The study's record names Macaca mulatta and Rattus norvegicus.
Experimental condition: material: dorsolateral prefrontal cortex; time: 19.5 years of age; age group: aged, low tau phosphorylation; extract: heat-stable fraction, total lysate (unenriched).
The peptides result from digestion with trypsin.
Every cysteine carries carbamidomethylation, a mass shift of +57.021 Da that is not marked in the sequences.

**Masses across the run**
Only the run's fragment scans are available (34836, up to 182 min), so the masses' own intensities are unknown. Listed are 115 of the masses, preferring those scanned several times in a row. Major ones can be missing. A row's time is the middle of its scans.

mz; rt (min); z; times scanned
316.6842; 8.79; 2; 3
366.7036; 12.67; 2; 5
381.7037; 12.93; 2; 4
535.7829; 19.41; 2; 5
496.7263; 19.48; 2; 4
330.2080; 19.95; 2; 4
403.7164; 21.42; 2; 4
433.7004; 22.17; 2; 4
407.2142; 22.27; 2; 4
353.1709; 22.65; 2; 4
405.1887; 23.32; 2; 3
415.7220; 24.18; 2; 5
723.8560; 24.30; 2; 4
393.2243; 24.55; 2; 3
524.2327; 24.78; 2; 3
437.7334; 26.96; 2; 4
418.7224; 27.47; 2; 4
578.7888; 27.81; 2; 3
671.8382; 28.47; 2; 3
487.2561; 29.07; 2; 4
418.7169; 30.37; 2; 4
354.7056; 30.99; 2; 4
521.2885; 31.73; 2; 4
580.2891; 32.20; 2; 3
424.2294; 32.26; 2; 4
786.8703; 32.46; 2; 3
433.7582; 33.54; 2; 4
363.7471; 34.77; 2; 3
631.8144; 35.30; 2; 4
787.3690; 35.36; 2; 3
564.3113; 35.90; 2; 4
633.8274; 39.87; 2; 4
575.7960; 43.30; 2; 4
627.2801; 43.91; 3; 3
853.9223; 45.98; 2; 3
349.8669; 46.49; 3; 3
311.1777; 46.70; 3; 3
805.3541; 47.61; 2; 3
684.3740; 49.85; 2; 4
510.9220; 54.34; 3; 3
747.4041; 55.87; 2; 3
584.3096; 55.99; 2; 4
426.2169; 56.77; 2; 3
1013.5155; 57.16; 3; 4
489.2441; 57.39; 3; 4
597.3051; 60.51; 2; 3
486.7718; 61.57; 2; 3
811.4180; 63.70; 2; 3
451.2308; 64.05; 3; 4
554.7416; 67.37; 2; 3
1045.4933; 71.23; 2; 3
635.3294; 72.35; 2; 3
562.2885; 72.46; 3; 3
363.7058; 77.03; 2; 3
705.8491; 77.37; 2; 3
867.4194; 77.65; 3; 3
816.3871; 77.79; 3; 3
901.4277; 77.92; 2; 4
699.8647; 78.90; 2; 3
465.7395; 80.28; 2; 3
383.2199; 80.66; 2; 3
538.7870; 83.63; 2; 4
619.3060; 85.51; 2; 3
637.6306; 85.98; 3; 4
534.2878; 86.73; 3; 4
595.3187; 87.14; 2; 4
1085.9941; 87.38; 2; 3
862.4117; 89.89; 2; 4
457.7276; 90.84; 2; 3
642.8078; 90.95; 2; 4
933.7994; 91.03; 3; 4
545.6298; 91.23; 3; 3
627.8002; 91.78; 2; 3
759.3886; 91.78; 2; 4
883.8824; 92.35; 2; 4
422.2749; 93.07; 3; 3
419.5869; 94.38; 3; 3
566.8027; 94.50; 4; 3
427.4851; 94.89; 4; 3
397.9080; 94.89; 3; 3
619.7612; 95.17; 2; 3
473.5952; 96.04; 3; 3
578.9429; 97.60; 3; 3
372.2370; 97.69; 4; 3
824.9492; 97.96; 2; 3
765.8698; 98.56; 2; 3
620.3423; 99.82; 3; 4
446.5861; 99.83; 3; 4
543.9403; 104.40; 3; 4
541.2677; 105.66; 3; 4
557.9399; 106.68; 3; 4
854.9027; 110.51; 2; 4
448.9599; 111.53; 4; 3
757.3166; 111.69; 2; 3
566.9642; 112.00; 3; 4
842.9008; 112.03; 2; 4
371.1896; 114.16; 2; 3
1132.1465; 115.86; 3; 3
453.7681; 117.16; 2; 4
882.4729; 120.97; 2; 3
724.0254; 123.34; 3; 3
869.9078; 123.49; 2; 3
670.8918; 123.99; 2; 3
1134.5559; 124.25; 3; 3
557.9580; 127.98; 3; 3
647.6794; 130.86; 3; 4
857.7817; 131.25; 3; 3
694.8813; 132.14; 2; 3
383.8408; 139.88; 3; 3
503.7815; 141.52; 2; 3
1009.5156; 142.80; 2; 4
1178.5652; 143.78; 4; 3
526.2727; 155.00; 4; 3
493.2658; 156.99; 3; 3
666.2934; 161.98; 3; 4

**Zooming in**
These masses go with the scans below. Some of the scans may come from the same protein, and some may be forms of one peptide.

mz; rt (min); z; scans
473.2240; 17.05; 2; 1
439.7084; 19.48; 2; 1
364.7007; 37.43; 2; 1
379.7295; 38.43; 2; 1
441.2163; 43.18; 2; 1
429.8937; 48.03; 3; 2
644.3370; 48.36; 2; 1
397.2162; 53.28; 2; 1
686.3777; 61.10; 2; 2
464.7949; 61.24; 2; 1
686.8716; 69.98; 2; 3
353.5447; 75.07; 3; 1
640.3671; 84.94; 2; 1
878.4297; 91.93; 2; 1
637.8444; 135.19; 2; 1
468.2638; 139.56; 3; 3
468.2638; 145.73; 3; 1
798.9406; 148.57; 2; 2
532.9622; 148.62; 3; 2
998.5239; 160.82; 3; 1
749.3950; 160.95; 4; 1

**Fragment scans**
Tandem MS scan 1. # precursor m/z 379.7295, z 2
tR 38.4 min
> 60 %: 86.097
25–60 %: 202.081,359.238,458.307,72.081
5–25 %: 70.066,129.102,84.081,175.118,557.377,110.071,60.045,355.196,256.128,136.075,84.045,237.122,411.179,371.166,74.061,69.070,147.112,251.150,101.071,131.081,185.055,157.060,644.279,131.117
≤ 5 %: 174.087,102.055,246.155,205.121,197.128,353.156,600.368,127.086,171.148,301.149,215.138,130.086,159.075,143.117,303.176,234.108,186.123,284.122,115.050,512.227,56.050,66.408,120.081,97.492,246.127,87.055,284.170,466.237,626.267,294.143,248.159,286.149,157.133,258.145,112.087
Matched peaks: 175.118 (y1) | 246.155 (y2) | 359.238 (y3) | 458.307 (y4) | 557.377 (y5) | 202.081 (b2) | 301.149 (b3) | 185.055 (b2-NH3) | 284.122 (b3-NH3) | 60.045 (a1) | 174.087 (a2) | 72.081 (immonium V) | 86.097 (immonium L/I) | 87.055 (immonium N) | 112.087 (immonium R-NH3)
Top hit: SNVVIAR
Estimated probability: 0.95
Protein: Kinectin 1 (KTN1, A0A1D5R536)

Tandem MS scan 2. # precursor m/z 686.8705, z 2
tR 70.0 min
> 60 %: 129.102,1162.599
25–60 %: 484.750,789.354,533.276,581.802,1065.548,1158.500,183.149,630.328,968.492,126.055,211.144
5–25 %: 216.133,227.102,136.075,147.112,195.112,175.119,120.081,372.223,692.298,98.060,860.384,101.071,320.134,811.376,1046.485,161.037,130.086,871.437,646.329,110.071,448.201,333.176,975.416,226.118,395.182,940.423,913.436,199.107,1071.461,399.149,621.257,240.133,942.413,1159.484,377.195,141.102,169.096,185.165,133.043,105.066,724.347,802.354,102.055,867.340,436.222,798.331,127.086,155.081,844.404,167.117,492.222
Matched peaks: 175.119 (y1) | 646.329 (y6) | 871.437 (y8) | 436.222 (y8++) | 968.492 (y9) | 484.750 (y9++) | 1065.548 (y10) | 533.276 (y10++) | 1162.599 (y11) | 581.802 (y11++) | 630.328 (y12++) | 211.144 (b2) | 183.149 (a2) | 101.071 (immonium Q) | 136.075 (immonium Y)
Top hit: IPPPPPQPYGPGR
Estimated probability: 0.99
Protein: Submaxillary gland androgen regulated protein 3B (SMR3B, A0A5F8ADJ2)
Further peaks fit a co-eluting peptide: SKSEMSYIDGEK/2 at m/z 687.31, with 147.112 (y1) | 216.133 (b2) | 333.176 (y3) | 448.201 (y4) | 724.347 (y6) | 811.376 (y7) | 1071.461 (y9) | 1158.500 (y10)

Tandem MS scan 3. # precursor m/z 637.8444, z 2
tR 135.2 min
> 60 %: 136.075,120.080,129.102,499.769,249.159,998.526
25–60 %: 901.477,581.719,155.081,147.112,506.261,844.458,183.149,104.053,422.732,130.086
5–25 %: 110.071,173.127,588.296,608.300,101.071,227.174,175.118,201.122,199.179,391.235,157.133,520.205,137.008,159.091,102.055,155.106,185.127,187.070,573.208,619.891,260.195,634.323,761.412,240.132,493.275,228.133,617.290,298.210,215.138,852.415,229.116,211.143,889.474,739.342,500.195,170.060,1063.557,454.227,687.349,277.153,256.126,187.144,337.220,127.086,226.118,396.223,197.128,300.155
Matched peaks: 147.112 (y1) | 260.195 (y2) | 391.235 (y3) | 506.261 (y4) | 634.323 (y5) | 844.458 (y7) | 422.732 (y7++) | 901.477 (y8) | 998.526 (y9) | 499.769 (y9++) | 277.153 (b2) | 129.102 (y1-H2O) | 130.086 (y1-NH3) | 617.290 (y5-NH3) | 249.159 (a2) | 127.086 (int. PG-CO) | 155.081 (int. PG) | 183.149 (int. LP-CO) | 211.143 (int. LP) | 396.223 (int. GPLQ) | 454.227 (int. PLQD) | 493.275 (int. PGPLQ) | 608.300 (int. PGPLQD) | 101.071 (immonium Q) | 104.053 (immonium M) | 136.075 (immonium Y)
Top hit: YLPGPLQDMLK
Estimated probability: 0.99
Protein: Complexin-1 (CPLX1, H9FP10)

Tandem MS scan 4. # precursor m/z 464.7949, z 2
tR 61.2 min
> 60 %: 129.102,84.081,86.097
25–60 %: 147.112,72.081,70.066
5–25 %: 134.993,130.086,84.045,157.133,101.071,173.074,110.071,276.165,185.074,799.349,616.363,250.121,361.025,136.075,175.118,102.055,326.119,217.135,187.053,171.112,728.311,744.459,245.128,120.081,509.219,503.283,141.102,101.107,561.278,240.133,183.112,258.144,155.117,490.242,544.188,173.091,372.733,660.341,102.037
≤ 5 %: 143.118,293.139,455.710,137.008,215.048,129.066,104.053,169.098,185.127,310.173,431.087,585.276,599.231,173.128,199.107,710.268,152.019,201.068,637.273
Matched peaks: 147.112 (y1) | 503.283 (y4) | 616.363 (y5) | 744.459 (y6) | 372.733 (y6++) | 185.127 (b2) | 129.102 (y1-H2O) | 130.086 (y1-NH3) | 258.144 (y2-NH3) | 157.133 (a2) | 72.081 (immonium V) | 84.045 (immonium E-H2O) | 84.081 (immonium K-NH3) | 86.097 (immonium L/I) | 101.071 (immonium Q) | 101.107 (immonium K) | 102.055 (immonium E)
Top hit: ALKLEVQK
Estimated probability: 0.95
Protein: Kinectin 1 (KTN1, A0A1D5R536)

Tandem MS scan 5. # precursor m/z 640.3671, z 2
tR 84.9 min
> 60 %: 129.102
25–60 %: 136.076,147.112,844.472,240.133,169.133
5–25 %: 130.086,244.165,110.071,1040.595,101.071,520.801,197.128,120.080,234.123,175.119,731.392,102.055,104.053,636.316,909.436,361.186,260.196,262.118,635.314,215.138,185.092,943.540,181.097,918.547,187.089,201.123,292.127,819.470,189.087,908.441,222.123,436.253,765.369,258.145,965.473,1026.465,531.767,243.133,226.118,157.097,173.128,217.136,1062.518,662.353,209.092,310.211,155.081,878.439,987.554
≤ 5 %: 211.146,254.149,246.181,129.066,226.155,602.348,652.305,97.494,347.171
Matched peaks: 147.112 (y1) | 260.196 (y2) | 602.348 (y5) | 731.392 (y6) | 844.472 (y7) | 943.540 (y8) | 1040.595 (y9) | 520.801 (y9++) | 240.133 (b2) | 436.253 (b4) | 129.102 (y1-H2O) | 130.086 (y1-NH3) | 222.123 (b2-H2O) | 310.211 (int. PVL) | 101.071 (immonium Q) | 102.055 (immonium E)
Top hit: [Gln->pyro-Glu]-QKPVLEDQVIK
Estimated probability: 0.99
Protein: Kinectin 1 (KTN1, A0A1D5R536)

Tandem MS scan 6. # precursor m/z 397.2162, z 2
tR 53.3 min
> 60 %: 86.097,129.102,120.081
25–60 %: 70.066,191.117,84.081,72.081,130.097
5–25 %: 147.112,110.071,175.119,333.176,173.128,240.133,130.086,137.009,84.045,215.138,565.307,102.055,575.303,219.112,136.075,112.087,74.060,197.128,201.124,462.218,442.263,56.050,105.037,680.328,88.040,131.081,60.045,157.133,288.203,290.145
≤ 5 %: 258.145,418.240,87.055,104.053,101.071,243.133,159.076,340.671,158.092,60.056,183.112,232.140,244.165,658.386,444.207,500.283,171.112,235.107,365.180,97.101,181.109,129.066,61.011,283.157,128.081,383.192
Matched peaks: no assignments
Top hit: unknown

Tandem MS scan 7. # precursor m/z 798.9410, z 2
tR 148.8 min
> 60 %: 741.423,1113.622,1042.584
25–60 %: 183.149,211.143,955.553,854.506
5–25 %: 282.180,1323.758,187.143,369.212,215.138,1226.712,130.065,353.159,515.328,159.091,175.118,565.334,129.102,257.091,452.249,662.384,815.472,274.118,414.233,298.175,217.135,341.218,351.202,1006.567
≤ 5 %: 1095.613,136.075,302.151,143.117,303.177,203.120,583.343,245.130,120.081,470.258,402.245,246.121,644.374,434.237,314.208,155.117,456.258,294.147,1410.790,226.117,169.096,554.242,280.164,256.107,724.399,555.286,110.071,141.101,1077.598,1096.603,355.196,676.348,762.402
Matched peaks: 175.118 (y1) | 303.177 (y2) | 402.245 (y3) | 515.328 (y4) | 644.374 (y5) | 741.423 (y6) | 854.506 (y7) | 955.553 (y8) | 1042.584 (y9) | 1113.622 (y10) | 1226.712 (y11) | 1323.758 (y12) | 662.384 (y12++) | 1410.790 (y13) | 274.118 (b2) | 555.286 (b5) | 724.399 (y6-NH3) | 1095.613 (y10-H2O) | 1096.603 (y10-NH3) | 256.107 (b2-H2O) | 353.159 (b3-H2O) | 246.121 (a2) | 183.149 (int. PI-CO) | 187.143 (int. TL-CO) | 211.143 (int. PI) | 215.138 (int. TL) | 280.164 (int. SPI-H2O) | 282.180 (int. PIA) | 298.175 (int. SPI) | 341.218 (int. LVQ) | 369.212 (int. SPIA) | 470.258 (int. ELVQ) | 583.343 (int. PIASTL) | 159.091 (immonium W)
Top hit: WSPIASTLPELVQR
Estimated probability: 0.99
Protein: Dynactin subunit 2 (DCTN2, F7HA17)

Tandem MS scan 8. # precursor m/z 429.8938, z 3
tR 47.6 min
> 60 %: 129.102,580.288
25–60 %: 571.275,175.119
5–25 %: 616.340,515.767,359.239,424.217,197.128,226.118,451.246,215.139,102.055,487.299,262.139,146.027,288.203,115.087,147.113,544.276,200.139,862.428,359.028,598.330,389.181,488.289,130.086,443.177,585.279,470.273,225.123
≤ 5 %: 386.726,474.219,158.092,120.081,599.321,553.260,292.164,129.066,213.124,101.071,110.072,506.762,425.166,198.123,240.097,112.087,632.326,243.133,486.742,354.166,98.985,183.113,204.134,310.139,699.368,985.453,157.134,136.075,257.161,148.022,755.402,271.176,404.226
Matched peaks: 175.119 (y1) | 288.203 (y2) | 359.239 (y3) | 616.340 (y5) | 386.726 (y6++) | 451.246 (y7++) | 515.767 (y8++) | 580.288 (y9++) | 158.092 (y1-NH3) | 271.176 (y2-NH3) | 470.273 (y4-H2O) | 598.330 (y5-H2O) | 506.762 (y8-H2O++) | 424.217 (parent-NH3+++) | 101.071 (immonium Q) | 102.055 (immonium E) | 112.087 (immonium R-NH3)
Top hit: KEEERQEALR
Estimated probability: 0.99
Protein: Complexin-1 (CPLX1, H9FP10) (or a close relative)

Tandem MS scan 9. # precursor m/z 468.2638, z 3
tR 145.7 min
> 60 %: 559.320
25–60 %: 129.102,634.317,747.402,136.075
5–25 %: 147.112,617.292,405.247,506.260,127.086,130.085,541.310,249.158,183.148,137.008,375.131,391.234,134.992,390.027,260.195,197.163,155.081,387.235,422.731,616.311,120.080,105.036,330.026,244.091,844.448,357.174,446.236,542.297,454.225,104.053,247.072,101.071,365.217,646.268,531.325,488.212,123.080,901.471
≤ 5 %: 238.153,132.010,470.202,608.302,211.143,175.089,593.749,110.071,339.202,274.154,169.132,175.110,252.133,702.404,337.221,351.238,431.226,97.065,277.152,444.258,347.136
Against scan 3, this peptide measures about 128.10 Da heavier. Shared peaks include that scan's y1, y2, y3, y4, y5, y7, y7++ and y8. Moved by the same mass: scan 3's b2 to 405.247 (b3 here).
Matched peaks: 147.112 (y1) | 260.195 (y2) | 391.234 (y3) | 506.260 (y4) | 634.317 (y5) | 747.402 (y6) | 844.448 (y7) | 422.731 (y7++) | 901.471 (y8) | 405.247 (b3) | 559.320 (b5) | 129.102 (y1-H2O) | 130.085 (y1-NH3) | 616.311 (y5-H2O) | 617.292 (y5-NH3) | 274.154 (b2-H2O) | 387.235 (b3-H2O) | 541.310 (b5-H2O) | 542.297 (b5-NH3) | 531.325 (a5) | 127.086 (int. PG-CO) | 155.081 (int. PG) | 183.148 (int. LP-CO) | 211.143 (int. LP) | 244.091 (int. QD) | 247.072 (int. DM) | 249.158 (int. YL-CO) | 252.133 (int. PGP) | 277.152 (int. YL) | 339.202 (int. PLQ) | 357.174 (int. LQD) | 365.217 (int. LPGP) | 375.131 (int. QDM) | 431.226 (int. YLPG) | 454.225 (int. PLQD) | 488.212 (int. LQDM) | 608.302 (int. PGPLQD) | 101.071 (immonium Q) | 104.053 (immonium M) | 136.075 (immonium Y)
Top hit: KYLPGPLQDMLK
Estimated probability: 0.99
Protein: Complexin-1 (CPLX1, H9FP10)

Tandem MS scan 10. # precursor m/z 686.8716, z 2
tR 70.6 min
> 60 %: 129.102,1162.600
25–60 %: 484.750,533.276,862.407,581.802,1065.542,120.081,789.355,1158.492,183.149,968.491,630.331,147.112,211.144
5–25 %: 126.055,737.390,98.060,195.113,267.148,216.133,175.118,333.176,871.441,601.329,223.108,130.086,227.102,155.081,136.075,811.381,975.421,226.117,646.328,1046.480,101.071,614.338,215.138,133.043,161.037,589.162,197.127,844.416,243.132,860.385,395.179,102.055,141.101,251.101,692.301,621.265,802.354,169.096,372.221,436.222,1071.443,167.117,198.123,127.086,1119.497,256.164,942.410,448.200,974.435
Same precursor as scan 2. Shared peaks include that scan's y8++, y9, y9++, y10, y10++, y11, y11++ and y12++.
Matched peaks: 175.118 (y1) | 646.328 (y6) | 871.441 (y8) | 436.222 (y8++) | 968.491 (y9) | 484.750 (y9++) | 1065.542 (y10) | 533.276 (y10++) | 1162.600 (y11) | 581.802 (y11++) | 630.331 (y12++) | 211.144 (b2) | 183.149 (a2) | 101.071 (immonium Q) | 136.075 (immonium Y)
Top hit: IPPPPPQPYGPGR
Estimated probability: 0.99
Protein: Submaxillary gland androgen regulated protein 3B (SMR3B, A0A5F8ADJ2)
Further peaks fit a co-eluting peptide: SKSEMSYIDGEK/2 at m/z 687.31, with 147.112 (y1) | 216.133 (b2) | 333.176 (y3) | 448.200 (y4) | 811.381 (y7) | 1158.492 (y10)

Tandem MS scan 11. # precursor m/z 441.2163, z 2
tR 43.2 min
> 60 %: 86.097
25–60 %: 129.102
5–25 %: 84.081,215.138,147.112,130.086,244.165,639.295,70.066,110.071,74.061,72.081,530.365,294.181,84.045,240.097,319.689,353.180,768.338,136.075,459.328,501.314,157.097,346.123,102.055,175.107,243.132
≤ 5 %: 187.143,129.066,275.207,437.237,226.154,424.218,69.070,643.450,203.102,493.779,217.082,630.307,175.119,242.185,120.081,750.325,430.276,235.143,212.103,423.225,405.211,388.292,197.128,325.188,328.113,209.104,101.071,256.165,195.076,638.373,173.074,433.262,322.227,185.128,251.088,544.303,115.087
Matched peaks: 147.112 (y1) | 294.181 (y2) | 423.225 (y3) | 639.295 (y5) | 768.338 (y6) | 243.132 (b2) | 129.102 (y1-H2O) | 130.086 (y1-NH3) | 405.211 (y3-H2O) | 750.325 (y6-H2O) | 215.138 (a2) | 328.113 (int. ESE-H2O) | 346.123 (int. ESE) | 84.045 (immonium E-H2O) | 84.081 (immonium K-NH3) | 86.097 (immonium L/I) | 102.055 (immonium E) | 120.081 (immonium F)
Top hit: IESEEFK
Estimated probability: 0.98
Protein: BolA-like protein 3 (BOLA3, F6Y6R2)

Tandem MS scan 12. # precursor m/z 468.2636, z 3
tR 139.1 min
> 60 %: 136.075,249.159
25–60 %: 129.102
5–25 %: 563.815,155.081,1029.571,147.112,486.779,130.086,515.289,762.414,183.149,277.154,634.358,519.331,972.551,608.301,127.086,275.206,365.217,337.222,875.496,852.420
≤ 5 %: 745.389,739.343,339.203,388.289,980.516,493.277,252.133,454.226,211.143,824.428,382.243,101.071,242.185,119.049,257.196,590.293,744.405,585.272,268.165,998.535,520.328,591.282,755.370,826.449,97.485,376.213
Compared with scan 3, the neutral mass is about 128.09 Da heavier. Shared peaks include scan 3's b2 and y1. Shifted by that mass: scan 3's y2 to 388.289 (y3 here), y3 to 519.331 (y4 here), y4 to 634.358 (y5 here), y5 to 762.414 (y6 here), y7 to 972.551 (y8 here).
Matched peaks: 147.112 (y1) | 275.206 (y2) | 388.289 (y3) | 519.331 (y4) | 634.358 (y5) | 762.414 (y6) | 875.496 (y7) | 972.551 (y8) | 486.779 (y8++) | 1029.571 (y9) | 515.289 (y9++) | 563.815 (y10++) | 376.213 (y10+++) | 277.154 (b2) | 129.102 (y1-H2O) | 130.086 (y1-NH3) | 257.196 (y2-H2O) | 744.405 (y6-H2O) | 745.389 (y6-NH3) | 249.159 (a2) | 127.086 (int. PG-CO) | 155.081 (int. PG) | 183.149 (int. LP-CO) | 211.143 (int. LP) | 242.185 (int. LK) | 252.133 (int. PGP) | 268.165 (int. LPG) | 339.203 (int. PLQ) | 365.217 (int. LPGP) | 454.226 (int. PLQD) | 493.277 (int. PGPLQ) | 608.301 (int. PGPLQD) | 101.071 (immonium Q) | 136.075 (immonium Y)
Top hit: YLPGPLQDMLKK
Estimated probability: 0.99
Protein: Complexin-1 (CPLX1, H9FP10)

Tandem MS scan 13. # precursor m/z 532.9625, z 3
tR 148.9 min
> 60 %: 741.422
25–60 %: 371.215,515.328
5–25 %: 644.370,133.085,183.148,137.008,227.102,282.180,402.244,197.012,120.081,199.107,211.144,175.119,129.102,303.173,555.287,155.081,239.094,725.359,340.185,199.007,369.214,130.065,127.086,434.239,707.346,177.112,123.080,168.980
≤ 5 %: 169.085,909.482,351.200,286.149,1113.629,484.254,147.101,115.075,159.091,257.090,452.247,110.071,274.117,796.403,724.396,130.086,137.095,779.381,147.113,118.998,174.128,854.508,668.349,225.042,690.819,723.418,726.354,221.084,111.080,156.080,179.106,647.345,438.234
The same neutral mass as scan 7, in a different charge state and at about the same time. Shared peaks include scan 7's y1, y2, y3, y4, y5, y6, y7 and y10.
Matched peaks: 175.119 (y1) | 303.173 (y2) | 402.244 (y3) | 515.328 (y4) | 644.370 (y5) | 741.422 (y6) | 371.215 (y6++) | 854.508 (y7) | 1113.629 (y10) | 274.117 (b2) | 484.254 (b4) | 555.287 (b5) | 286.149 (y2-NH3) | 723.418 (y6-H2O) | 724.396 (y6-NH3) | 725.359 (b7-H2O) | 183.148 (int. PI-CO) | 199.107 (int. PE-CO) | 211.144 (int. PI) | 227.102 (int. PE) | 282.180 (int. PIA) | 340.185 (int. LPE) | 369.214 (int. SPIA) | 159.091 (immonium W)
Top hit: WSPIASTLPELVQR
Estimated probability: 0.99
Protein: Dynactin subunit 2 (DCTN2, F7HA17)

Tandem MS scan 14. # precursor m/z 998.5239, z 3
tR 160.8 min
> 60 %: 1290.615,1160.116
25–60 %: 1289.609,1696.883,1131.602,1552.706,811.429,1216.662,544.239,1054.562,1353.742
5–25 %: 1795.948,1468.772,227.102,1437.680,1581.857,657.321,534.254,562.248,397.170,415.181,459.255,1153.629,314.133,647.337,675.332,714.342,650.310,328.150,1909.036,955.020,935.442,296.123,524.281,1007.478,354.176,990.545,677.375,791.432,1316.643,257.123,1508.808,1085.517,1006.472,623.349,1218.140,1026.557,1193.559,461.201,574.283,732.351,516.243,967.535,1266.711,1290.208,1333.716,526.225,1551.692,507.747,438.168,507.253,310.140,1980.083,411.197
Matched peaks: 459.255 (y5) | 811.429 (y9) | 967.535 (y10) | 1054.562 (y11) | 1153.629 (y12) | 1266.711 (y13) | 1353.742 (y14) | 677.375 (y14++) | 1468.772 (y15) | 1581.857 (y16) | 791.432 (y16++) | 1696.883 (y17) | 1795.948 (y18) | 1909.036 (y19) | 955.020 (y19++) | 1980.083 (y20) | 990.545 (y20++) | 1131.602 (y23++) | 1160.116 (y24++) | 1216.662 (y25++) | 1333.716 (y27++) | 328.150 (b3) | 415.181 (b4) | 562.248 (b5) | 675.332 (b6) | 732.351 (b7) | 1085.517 (b11) | 310.140 (b3-H2O) | 397.170 (b4-H2O) | 544.239 (b5-H2O) | 657.321 (b6-H2O) | 714.342 (b7-H2O) | 534.254 (a5) | 647.337 (a6) | 227.102 (int. PE) | 257.123 (int. NAA) | 296.123 (int. PES-H2O) | 314.133 (int. PES) | 354.176 (int. PNAA) | 461.201 (int. PESF) | 574.283 (int. PESFL)
Top hit: TPESFLGPNAALVDLDSLVSRPGPTPSGAK
Estimated probability: 0.99
Protein: Epsin 1 (EPN1, A0A1D5RGX9)

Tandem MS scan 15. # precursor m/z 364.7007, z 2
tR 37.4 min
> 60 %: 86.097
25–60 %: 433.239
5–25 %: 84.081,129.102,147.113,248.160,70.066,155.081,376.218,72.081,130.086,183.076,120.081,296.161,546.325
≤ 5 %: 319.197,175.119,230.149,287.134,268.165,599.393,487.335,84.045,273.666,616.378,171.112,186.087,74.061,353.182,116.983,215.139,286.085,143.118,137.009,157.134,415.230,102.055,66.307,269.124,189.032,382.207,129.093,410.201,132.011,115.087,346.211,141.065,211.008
Matched peaks: 147.113 (y1) | 248.160 (y2) | 319.197 (y3) | 376.218 (y4) | 433.239 (y5) | 546.325 (y6) | 273.666 (y6++) | 183.076 (b2) | 296.161 (b3) | 353.182 (b4) | 410.201 (b5) | 129.102 (y1-H2O) | 130.086 (y1-NH3) | 230.149 (y2-H2O) | 415.230 (y5-H2O) | 84.045 (a1) | 155.081 (a2) | 268.165 (a3) | 382.207 (a5) | 143.118 (int. LG-CO) | 171.112 (int. LG) | 186.087 (int. GGA) | 287.134 (int. GGAT) | 74.061 (immonium T) | 84.081 (immonium K-NH3) | 86.097 (immonium L/I)
Top hit: [Gln->pyro-Glu]-QALGGATK
Estimated probability: 0.99
Protein: Complexin-1 (CPLX1, H9FP10) (or a close relative)

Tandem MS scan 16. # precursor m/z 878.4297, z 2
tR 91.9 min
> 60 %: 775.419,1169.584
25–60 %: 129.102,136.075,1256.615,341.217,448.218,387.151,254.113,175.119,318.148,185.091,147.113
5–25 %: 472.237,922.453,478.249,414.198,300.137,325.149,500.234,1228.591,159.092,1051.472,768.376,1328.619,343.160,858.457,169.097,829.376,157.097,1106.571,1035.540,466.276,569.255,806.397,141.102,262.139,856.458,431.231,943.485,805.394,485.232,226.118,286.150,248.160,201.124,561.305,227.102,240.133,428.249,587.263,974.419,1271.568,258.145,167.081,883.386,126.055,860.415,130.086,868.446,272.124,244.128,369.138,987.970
Matched peaks: 147.113 (y1) | 341.217 (y3) | 428.249 (y4) | 856.458 (y8) | 943.485 (y9) | 1169.584 (y11) | 1256.615 (y12) | 185.091 (b2) | 272.124 (b3) | 387.151 (b4) | 500.234 (b5) | 587.263 (b6) | 1328.619 (b13) | 129.102 (y1-H2O) | 130.086 (y1-NH3) | 167.081 (b2-H2O) | 254.113 (b3-H2O) | 369.138 (b4-H2O) | 569.255 (b6-H2O) | 157.097 (a2) | 244.128 (a3) | 472.237 (a5)
Top hit: SPSDLSPESPMLSSPPK
Estimated probability: 0.99
Protein: Stathmin (STMN3, F6V0C3)

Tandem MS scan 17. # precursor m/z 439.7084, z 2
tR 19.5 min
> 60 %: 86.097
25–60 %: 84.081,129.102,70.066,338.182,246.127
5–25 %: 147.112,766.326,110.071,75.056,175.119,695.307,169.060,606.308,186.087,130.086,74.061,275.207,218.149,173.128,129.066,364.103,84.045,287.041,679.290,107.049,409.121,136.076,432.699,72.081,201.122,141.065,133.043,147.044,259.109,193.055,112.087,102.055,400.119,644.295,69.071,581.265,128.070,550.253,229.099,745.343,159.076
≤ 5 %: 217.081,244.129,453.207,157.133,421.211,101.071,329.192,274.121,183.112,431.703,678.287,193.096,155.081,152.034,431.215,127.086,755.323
Matched peaks: 147.112 (y1) | 218.149 (y2) | 678.287 (y6) | 201.122 (b2) | 129.102 (y1-H2O) | 130.086 (y1-NH3) | 183.112 (b2-H2O) | 173.128 (a2) | 84.045 (immonium E-H2O) | 84.081 (immonium K-NH3) | 86.097 (immonium L/I) | 102.055 (immonium E)
Top hit: ISEESDAK
Estimated probability: 0.90
Protein: ATP synthase subunit alpha (EGK_09658, A0A8J8YE30)

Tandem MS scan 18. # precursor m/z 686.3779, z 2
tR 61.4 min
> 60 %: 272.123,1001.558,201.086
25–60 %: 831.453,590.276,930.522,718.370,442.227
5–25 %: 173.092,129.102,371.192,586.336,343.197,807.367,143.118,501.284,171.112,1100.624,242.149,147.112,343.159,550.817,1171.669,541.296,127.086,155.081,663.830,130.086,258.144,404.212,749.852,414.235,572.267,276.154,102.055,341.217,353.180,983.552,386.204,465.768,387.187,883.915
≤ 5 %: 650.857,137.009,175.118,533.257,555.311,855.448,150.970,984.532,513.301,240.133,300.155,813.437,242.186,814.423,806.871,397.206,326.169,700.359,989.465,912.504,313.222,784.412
Matched peaks: 147.112 (y1) | 276.154 (y2) | 404.212 (y3) | 1001.558 (y8) | 501.284 (y8++) | 171.112 (b2) | 300.155 (b3) | 371.192 (b4) | 855.448 (b8) | 129.102 (y1-H2O) | 130.086 (y1-NH3) | 258.144 (y2-H2O) | 386.204 (y3-H2O) | 387.187 (y3-NH3) | 983.552 (y8-H2O) | 984.532 (y8-NH3) | 353.180 (b4-H2O) | 143.118 (a2) | 343.197 (a4) | 102.055 (immonium E)
Top hit: GLEANKLELQEK
Estimated probability: 0.99
Protein: Neuferricin (CYB5D2, F6QZ82)

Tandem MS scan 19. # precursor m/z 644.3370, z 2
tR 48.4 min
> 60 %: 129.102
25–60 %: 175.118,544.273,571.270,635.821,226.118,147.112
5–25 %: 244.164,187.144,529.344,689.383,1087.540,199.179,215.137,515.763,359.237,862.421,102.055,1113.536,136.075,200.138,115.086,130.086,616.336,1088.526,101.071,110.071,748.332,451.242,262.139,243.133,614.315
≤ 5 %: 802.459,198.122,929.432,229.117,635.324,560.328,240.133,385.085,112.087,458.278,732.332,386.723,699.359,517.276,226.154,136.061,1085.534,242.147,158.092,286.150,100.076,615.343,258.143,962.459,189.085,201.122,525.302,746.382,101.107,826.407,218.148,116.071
Same neutral mass as scan 8, at another charge. The peaks in common include that scan's y1, y3, y5, y6++, y7++ and y8++.
Matched peaks: 175.118 (y1) | 359.237 (y3) | 616.336 (y5) | 386.723 (y6++) | 451.242 (y7++) | 515.763 (y8++) | 258.143 (b2) | 929.432 (b7) | 1113.536 (b9) | 158.092 (y1-NH3) | 240.133 (b2-H2O) | 101.107 (a1) | 635.324 (parent-H2O++) | 635.821 (parent-NH3++) | 101.071 (immonium Q) | 102.055 (immonium E) | 112.087 (immonium R-NH3)
Top hit: KEEERQEALR
Estimated probability: 0.99
Protein: Complexin-1 (CPLX1, H9FP10) (or a close relative)

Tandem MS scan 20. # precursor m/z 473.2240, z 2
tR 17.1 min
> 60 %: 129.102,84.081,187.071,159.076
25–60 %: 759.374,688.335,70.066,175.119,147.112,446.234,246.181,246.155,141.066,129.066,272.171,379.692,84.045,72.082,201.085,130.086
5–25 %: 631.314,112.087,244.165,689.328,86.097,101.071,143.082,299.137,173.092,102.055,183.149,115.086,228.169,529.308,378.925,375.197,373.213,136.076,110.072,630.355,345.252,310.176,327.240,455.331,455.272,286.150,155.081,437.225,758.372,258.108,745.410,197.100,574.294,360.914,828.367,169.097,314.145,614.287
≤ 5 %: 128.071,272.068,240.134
Matched peaks: 175.119 (y1) | 246.155 (y2) | 375.197 (y3) | 446.234 (y4) | 574.294 (y5) | 631.314 (y6) | 688.335 (y7) | 759.374 (y8) | 187.071 (b2) | 258.108 (b3) | 614.287 (y6-NH3) | 159.076 (a2) | 314.145 (int. AGGQ) | 84.045 (immonium E-H2O) | 101.071 (immonium Q) | 102.055 (immonium E) | 112.087 (immonium R-NH3)
Top hit: GEAGGQAEAR
Estimated probability: 0.99
Protein: Cell growth regulator with EF hand domain protein 1 (CGREF1, F7GPR1)

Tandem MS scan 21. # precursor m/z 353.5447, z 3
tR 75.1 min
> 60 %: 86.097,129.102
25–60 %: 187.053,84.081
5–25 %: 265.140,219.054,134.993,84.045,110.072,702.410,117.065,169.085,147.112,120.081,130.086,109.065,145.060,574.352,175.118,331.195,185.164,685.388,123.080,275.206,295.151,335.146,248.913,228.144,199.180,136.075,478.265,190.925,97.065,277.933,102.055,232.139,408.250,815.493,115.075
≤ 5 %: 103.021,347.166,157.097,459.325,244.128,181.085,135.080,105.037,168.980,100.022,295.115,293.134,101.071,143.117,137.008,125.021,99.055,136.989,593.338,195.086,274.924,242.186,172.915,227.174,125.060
Matched peaks: 147.112 (y1) | 275.206 (y2) | 459.325 (y4) | 574.352 (y5) | 702.410 (y6) | 815.493 (y7) | 408.250 (y7++) | 145.060 (b2) | 244.128 (b3) | 129.102 (y1-H2O) | 130.086 (y1-NH3) | 685.388 (y6-NH3) | 117.065 (a2) | 84.045 (immonium Q-NH3) | 84.081 (immonium K-NH3) | 86.097 (immonium L/I) | 101.071 (immonium Q)
Top hit: SGVIQDALKK
Estimated probability: 0.99
Protein: Kinectin 1 (KTN1, A0A1D5R536)

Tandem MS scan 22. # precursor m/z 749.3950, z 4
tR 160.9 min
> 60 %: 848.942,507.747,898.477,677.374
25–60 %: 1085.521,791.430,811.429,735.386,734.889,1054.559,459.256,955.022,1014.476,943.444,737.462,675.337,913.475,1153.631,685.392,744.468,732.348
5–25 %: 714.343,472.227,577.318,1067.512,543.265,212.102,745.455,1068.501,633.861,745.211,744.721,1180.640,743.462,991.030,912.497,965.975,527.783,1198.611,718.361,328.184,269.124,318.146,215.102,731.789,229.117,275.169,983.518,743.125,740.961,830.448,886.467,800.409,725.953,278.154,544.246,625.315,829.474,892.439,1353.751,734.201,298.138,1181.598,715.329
Matched peaks: 275.169 (y3) | 459.256 (y5) | 811.429 (y9) | 1054.559 (y11) | 527.783 (y11++) | 1153.631 (y12) | 577.318 (y12++) | 633.861 (y13++) | 1353.751 (y14) | 677.374 (y14++) | 734.889 (y15++) | 791.430 (y16++) | 848.942 (y17++) | 898.477 (y18++) | 955.022 (y19++) | 675.337 (b6) | 732.348 (b7) | 943.444 (b9) | 1014.476 (b10) | 1085.521 (b11) | 1198.611 (b12) | 544.246 (b5-H2O) | 714.343 (b7-H2O) | 1067.512 (b11-H2O) | 1068.501 (b11-NH3) | 212.102 (int. PN) | 215.102 (int. VD) | 229.117 (int. DL) | 269.124 (int. GPN) | 328.184 (int. LVD) | 735.386 (y15++ M+1)
Top hit: TPESFLGPNAALVDLDSLVSRPGPTPSGAK as its M+1 isotope
Estimated probability: 0.98
Protein: Epsin 1 (EPN1, A0A1D5RGX9)

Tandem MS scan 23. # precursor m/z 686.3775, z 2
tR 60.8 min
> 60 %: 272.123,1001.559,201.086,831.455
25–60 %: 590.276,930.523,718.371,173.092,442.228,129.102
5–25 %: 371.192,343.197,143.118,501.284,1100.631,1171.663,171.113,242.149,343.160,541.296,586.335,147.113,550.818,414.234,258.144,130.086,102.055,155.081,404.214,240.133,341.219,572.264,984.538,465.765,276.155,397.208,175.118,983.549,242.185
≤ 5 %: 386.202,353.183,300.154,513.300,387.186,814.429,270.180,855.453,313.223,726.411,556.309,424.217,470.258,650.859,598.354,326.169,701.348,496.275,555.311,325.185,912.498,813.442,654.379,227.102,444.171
Same precursor as scan 18. Shared peaks include that scan's b3, b4, b8, y1, y2, y3, y8 and y8++.
Matched peaks: 147.113 (y1) | 276.155 (y2) | 404.214 (y3) | 1001.559 (y8) | 501.284 (y8++) | 171.113 (b2) | 300.154 (b3) | 371.192 (b4) | 726.411 (b7) | 855.453 (b8) | 129.102 (y1-H2O) | 130.086 (y1-NH3) | 258.144 (y2-H2O) | 386.202 (y3-H2O) | 387.186 (y3-NH3) | 983.549 (y8-H2O) | 984.538 (y8-NH3) | 353.183 (b4-H2O) | 143.118 (a2) | 343.197 (a4) | 102.055 (immonium E)
Top hit: GLEANKLELQEK
Estimated probability: 0.99
Protein: Neuferricin (CYB5D2, F6QZ82)

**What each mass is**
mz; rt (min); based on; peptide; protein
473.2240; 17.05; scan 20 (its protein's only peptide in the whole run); GEAGGQAEAR; CGREF1 (rests on one peptide)
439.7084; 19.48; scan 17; ISEESDAK; ATP synthase subunit alpha (A0A8J8YE30)
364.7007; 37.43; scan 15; [Gln->pyro-Glu]-QALGGATK; CPLX1 (or a close relative)
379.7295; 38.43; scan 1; SNVVIAR; KTN1
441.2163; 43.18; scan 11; IESEEFK; BOLA3
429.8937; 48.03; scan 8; KEEERQEALR; CPLX1 (or a close relative)
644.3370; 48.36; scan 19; KEEERQEALR; CPLX1 (or a close relative)
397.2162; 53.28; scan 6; unknown; -
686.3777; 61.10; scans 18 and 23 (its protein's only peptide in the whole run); GLEANKLELQEK; CYB5D2 (rests on one peptide)
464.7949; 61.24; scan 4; ALKLEVQK; KTN1
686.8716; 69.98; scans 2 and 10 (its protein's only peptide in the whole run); IPPPPPQPYGPGR; SMR3B (rests on one peptide)
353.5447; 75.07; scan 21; SGVIQDALKK; KTN1
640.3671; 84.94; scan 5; [Gln->pyro-Glu]-QKPVLEDQVIK; KTN1
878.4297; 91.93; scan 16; SPSDLSPESPMLSSPPK; STMN3
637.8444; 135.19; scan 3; YLPGPLQDMLK; CPLX1
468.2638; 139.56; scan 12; YLPGPLQDMLKK; CPLX1
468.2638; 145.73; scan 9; KYLPGPLQDMLK; CPLX1
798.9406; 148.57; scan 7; WSPIASTLPELVQR; DCTN2
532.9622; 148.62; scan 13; WSPIASTLPELVQR; DCTN2
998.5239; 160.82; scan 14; TPESFLGPNAALVDLDSLVSRPGPTPSGAK; EPN1
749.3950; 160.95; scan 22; TPESFLGPNAALVDLDSLVSRPGPTPSGAK as its M+1 isotope; EPN1

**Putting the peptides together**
- Scans 1, 4, 5 and 21: 4 peptides of Kinectin 1 (KTN1, A0A1D5R536). These scans cover residues 121-131, 312-321, 369-375 and 709-716 of its 1357 residues.
- Scans 3, 8, 9, 12, 15 and 19: 5 peptides of Complexin-1 (CPLX1, H9FP10). These scans cover residues 7-14, 33-42 and 122-134 of its 134 residues. 2 of the peptides could also come from a close relative.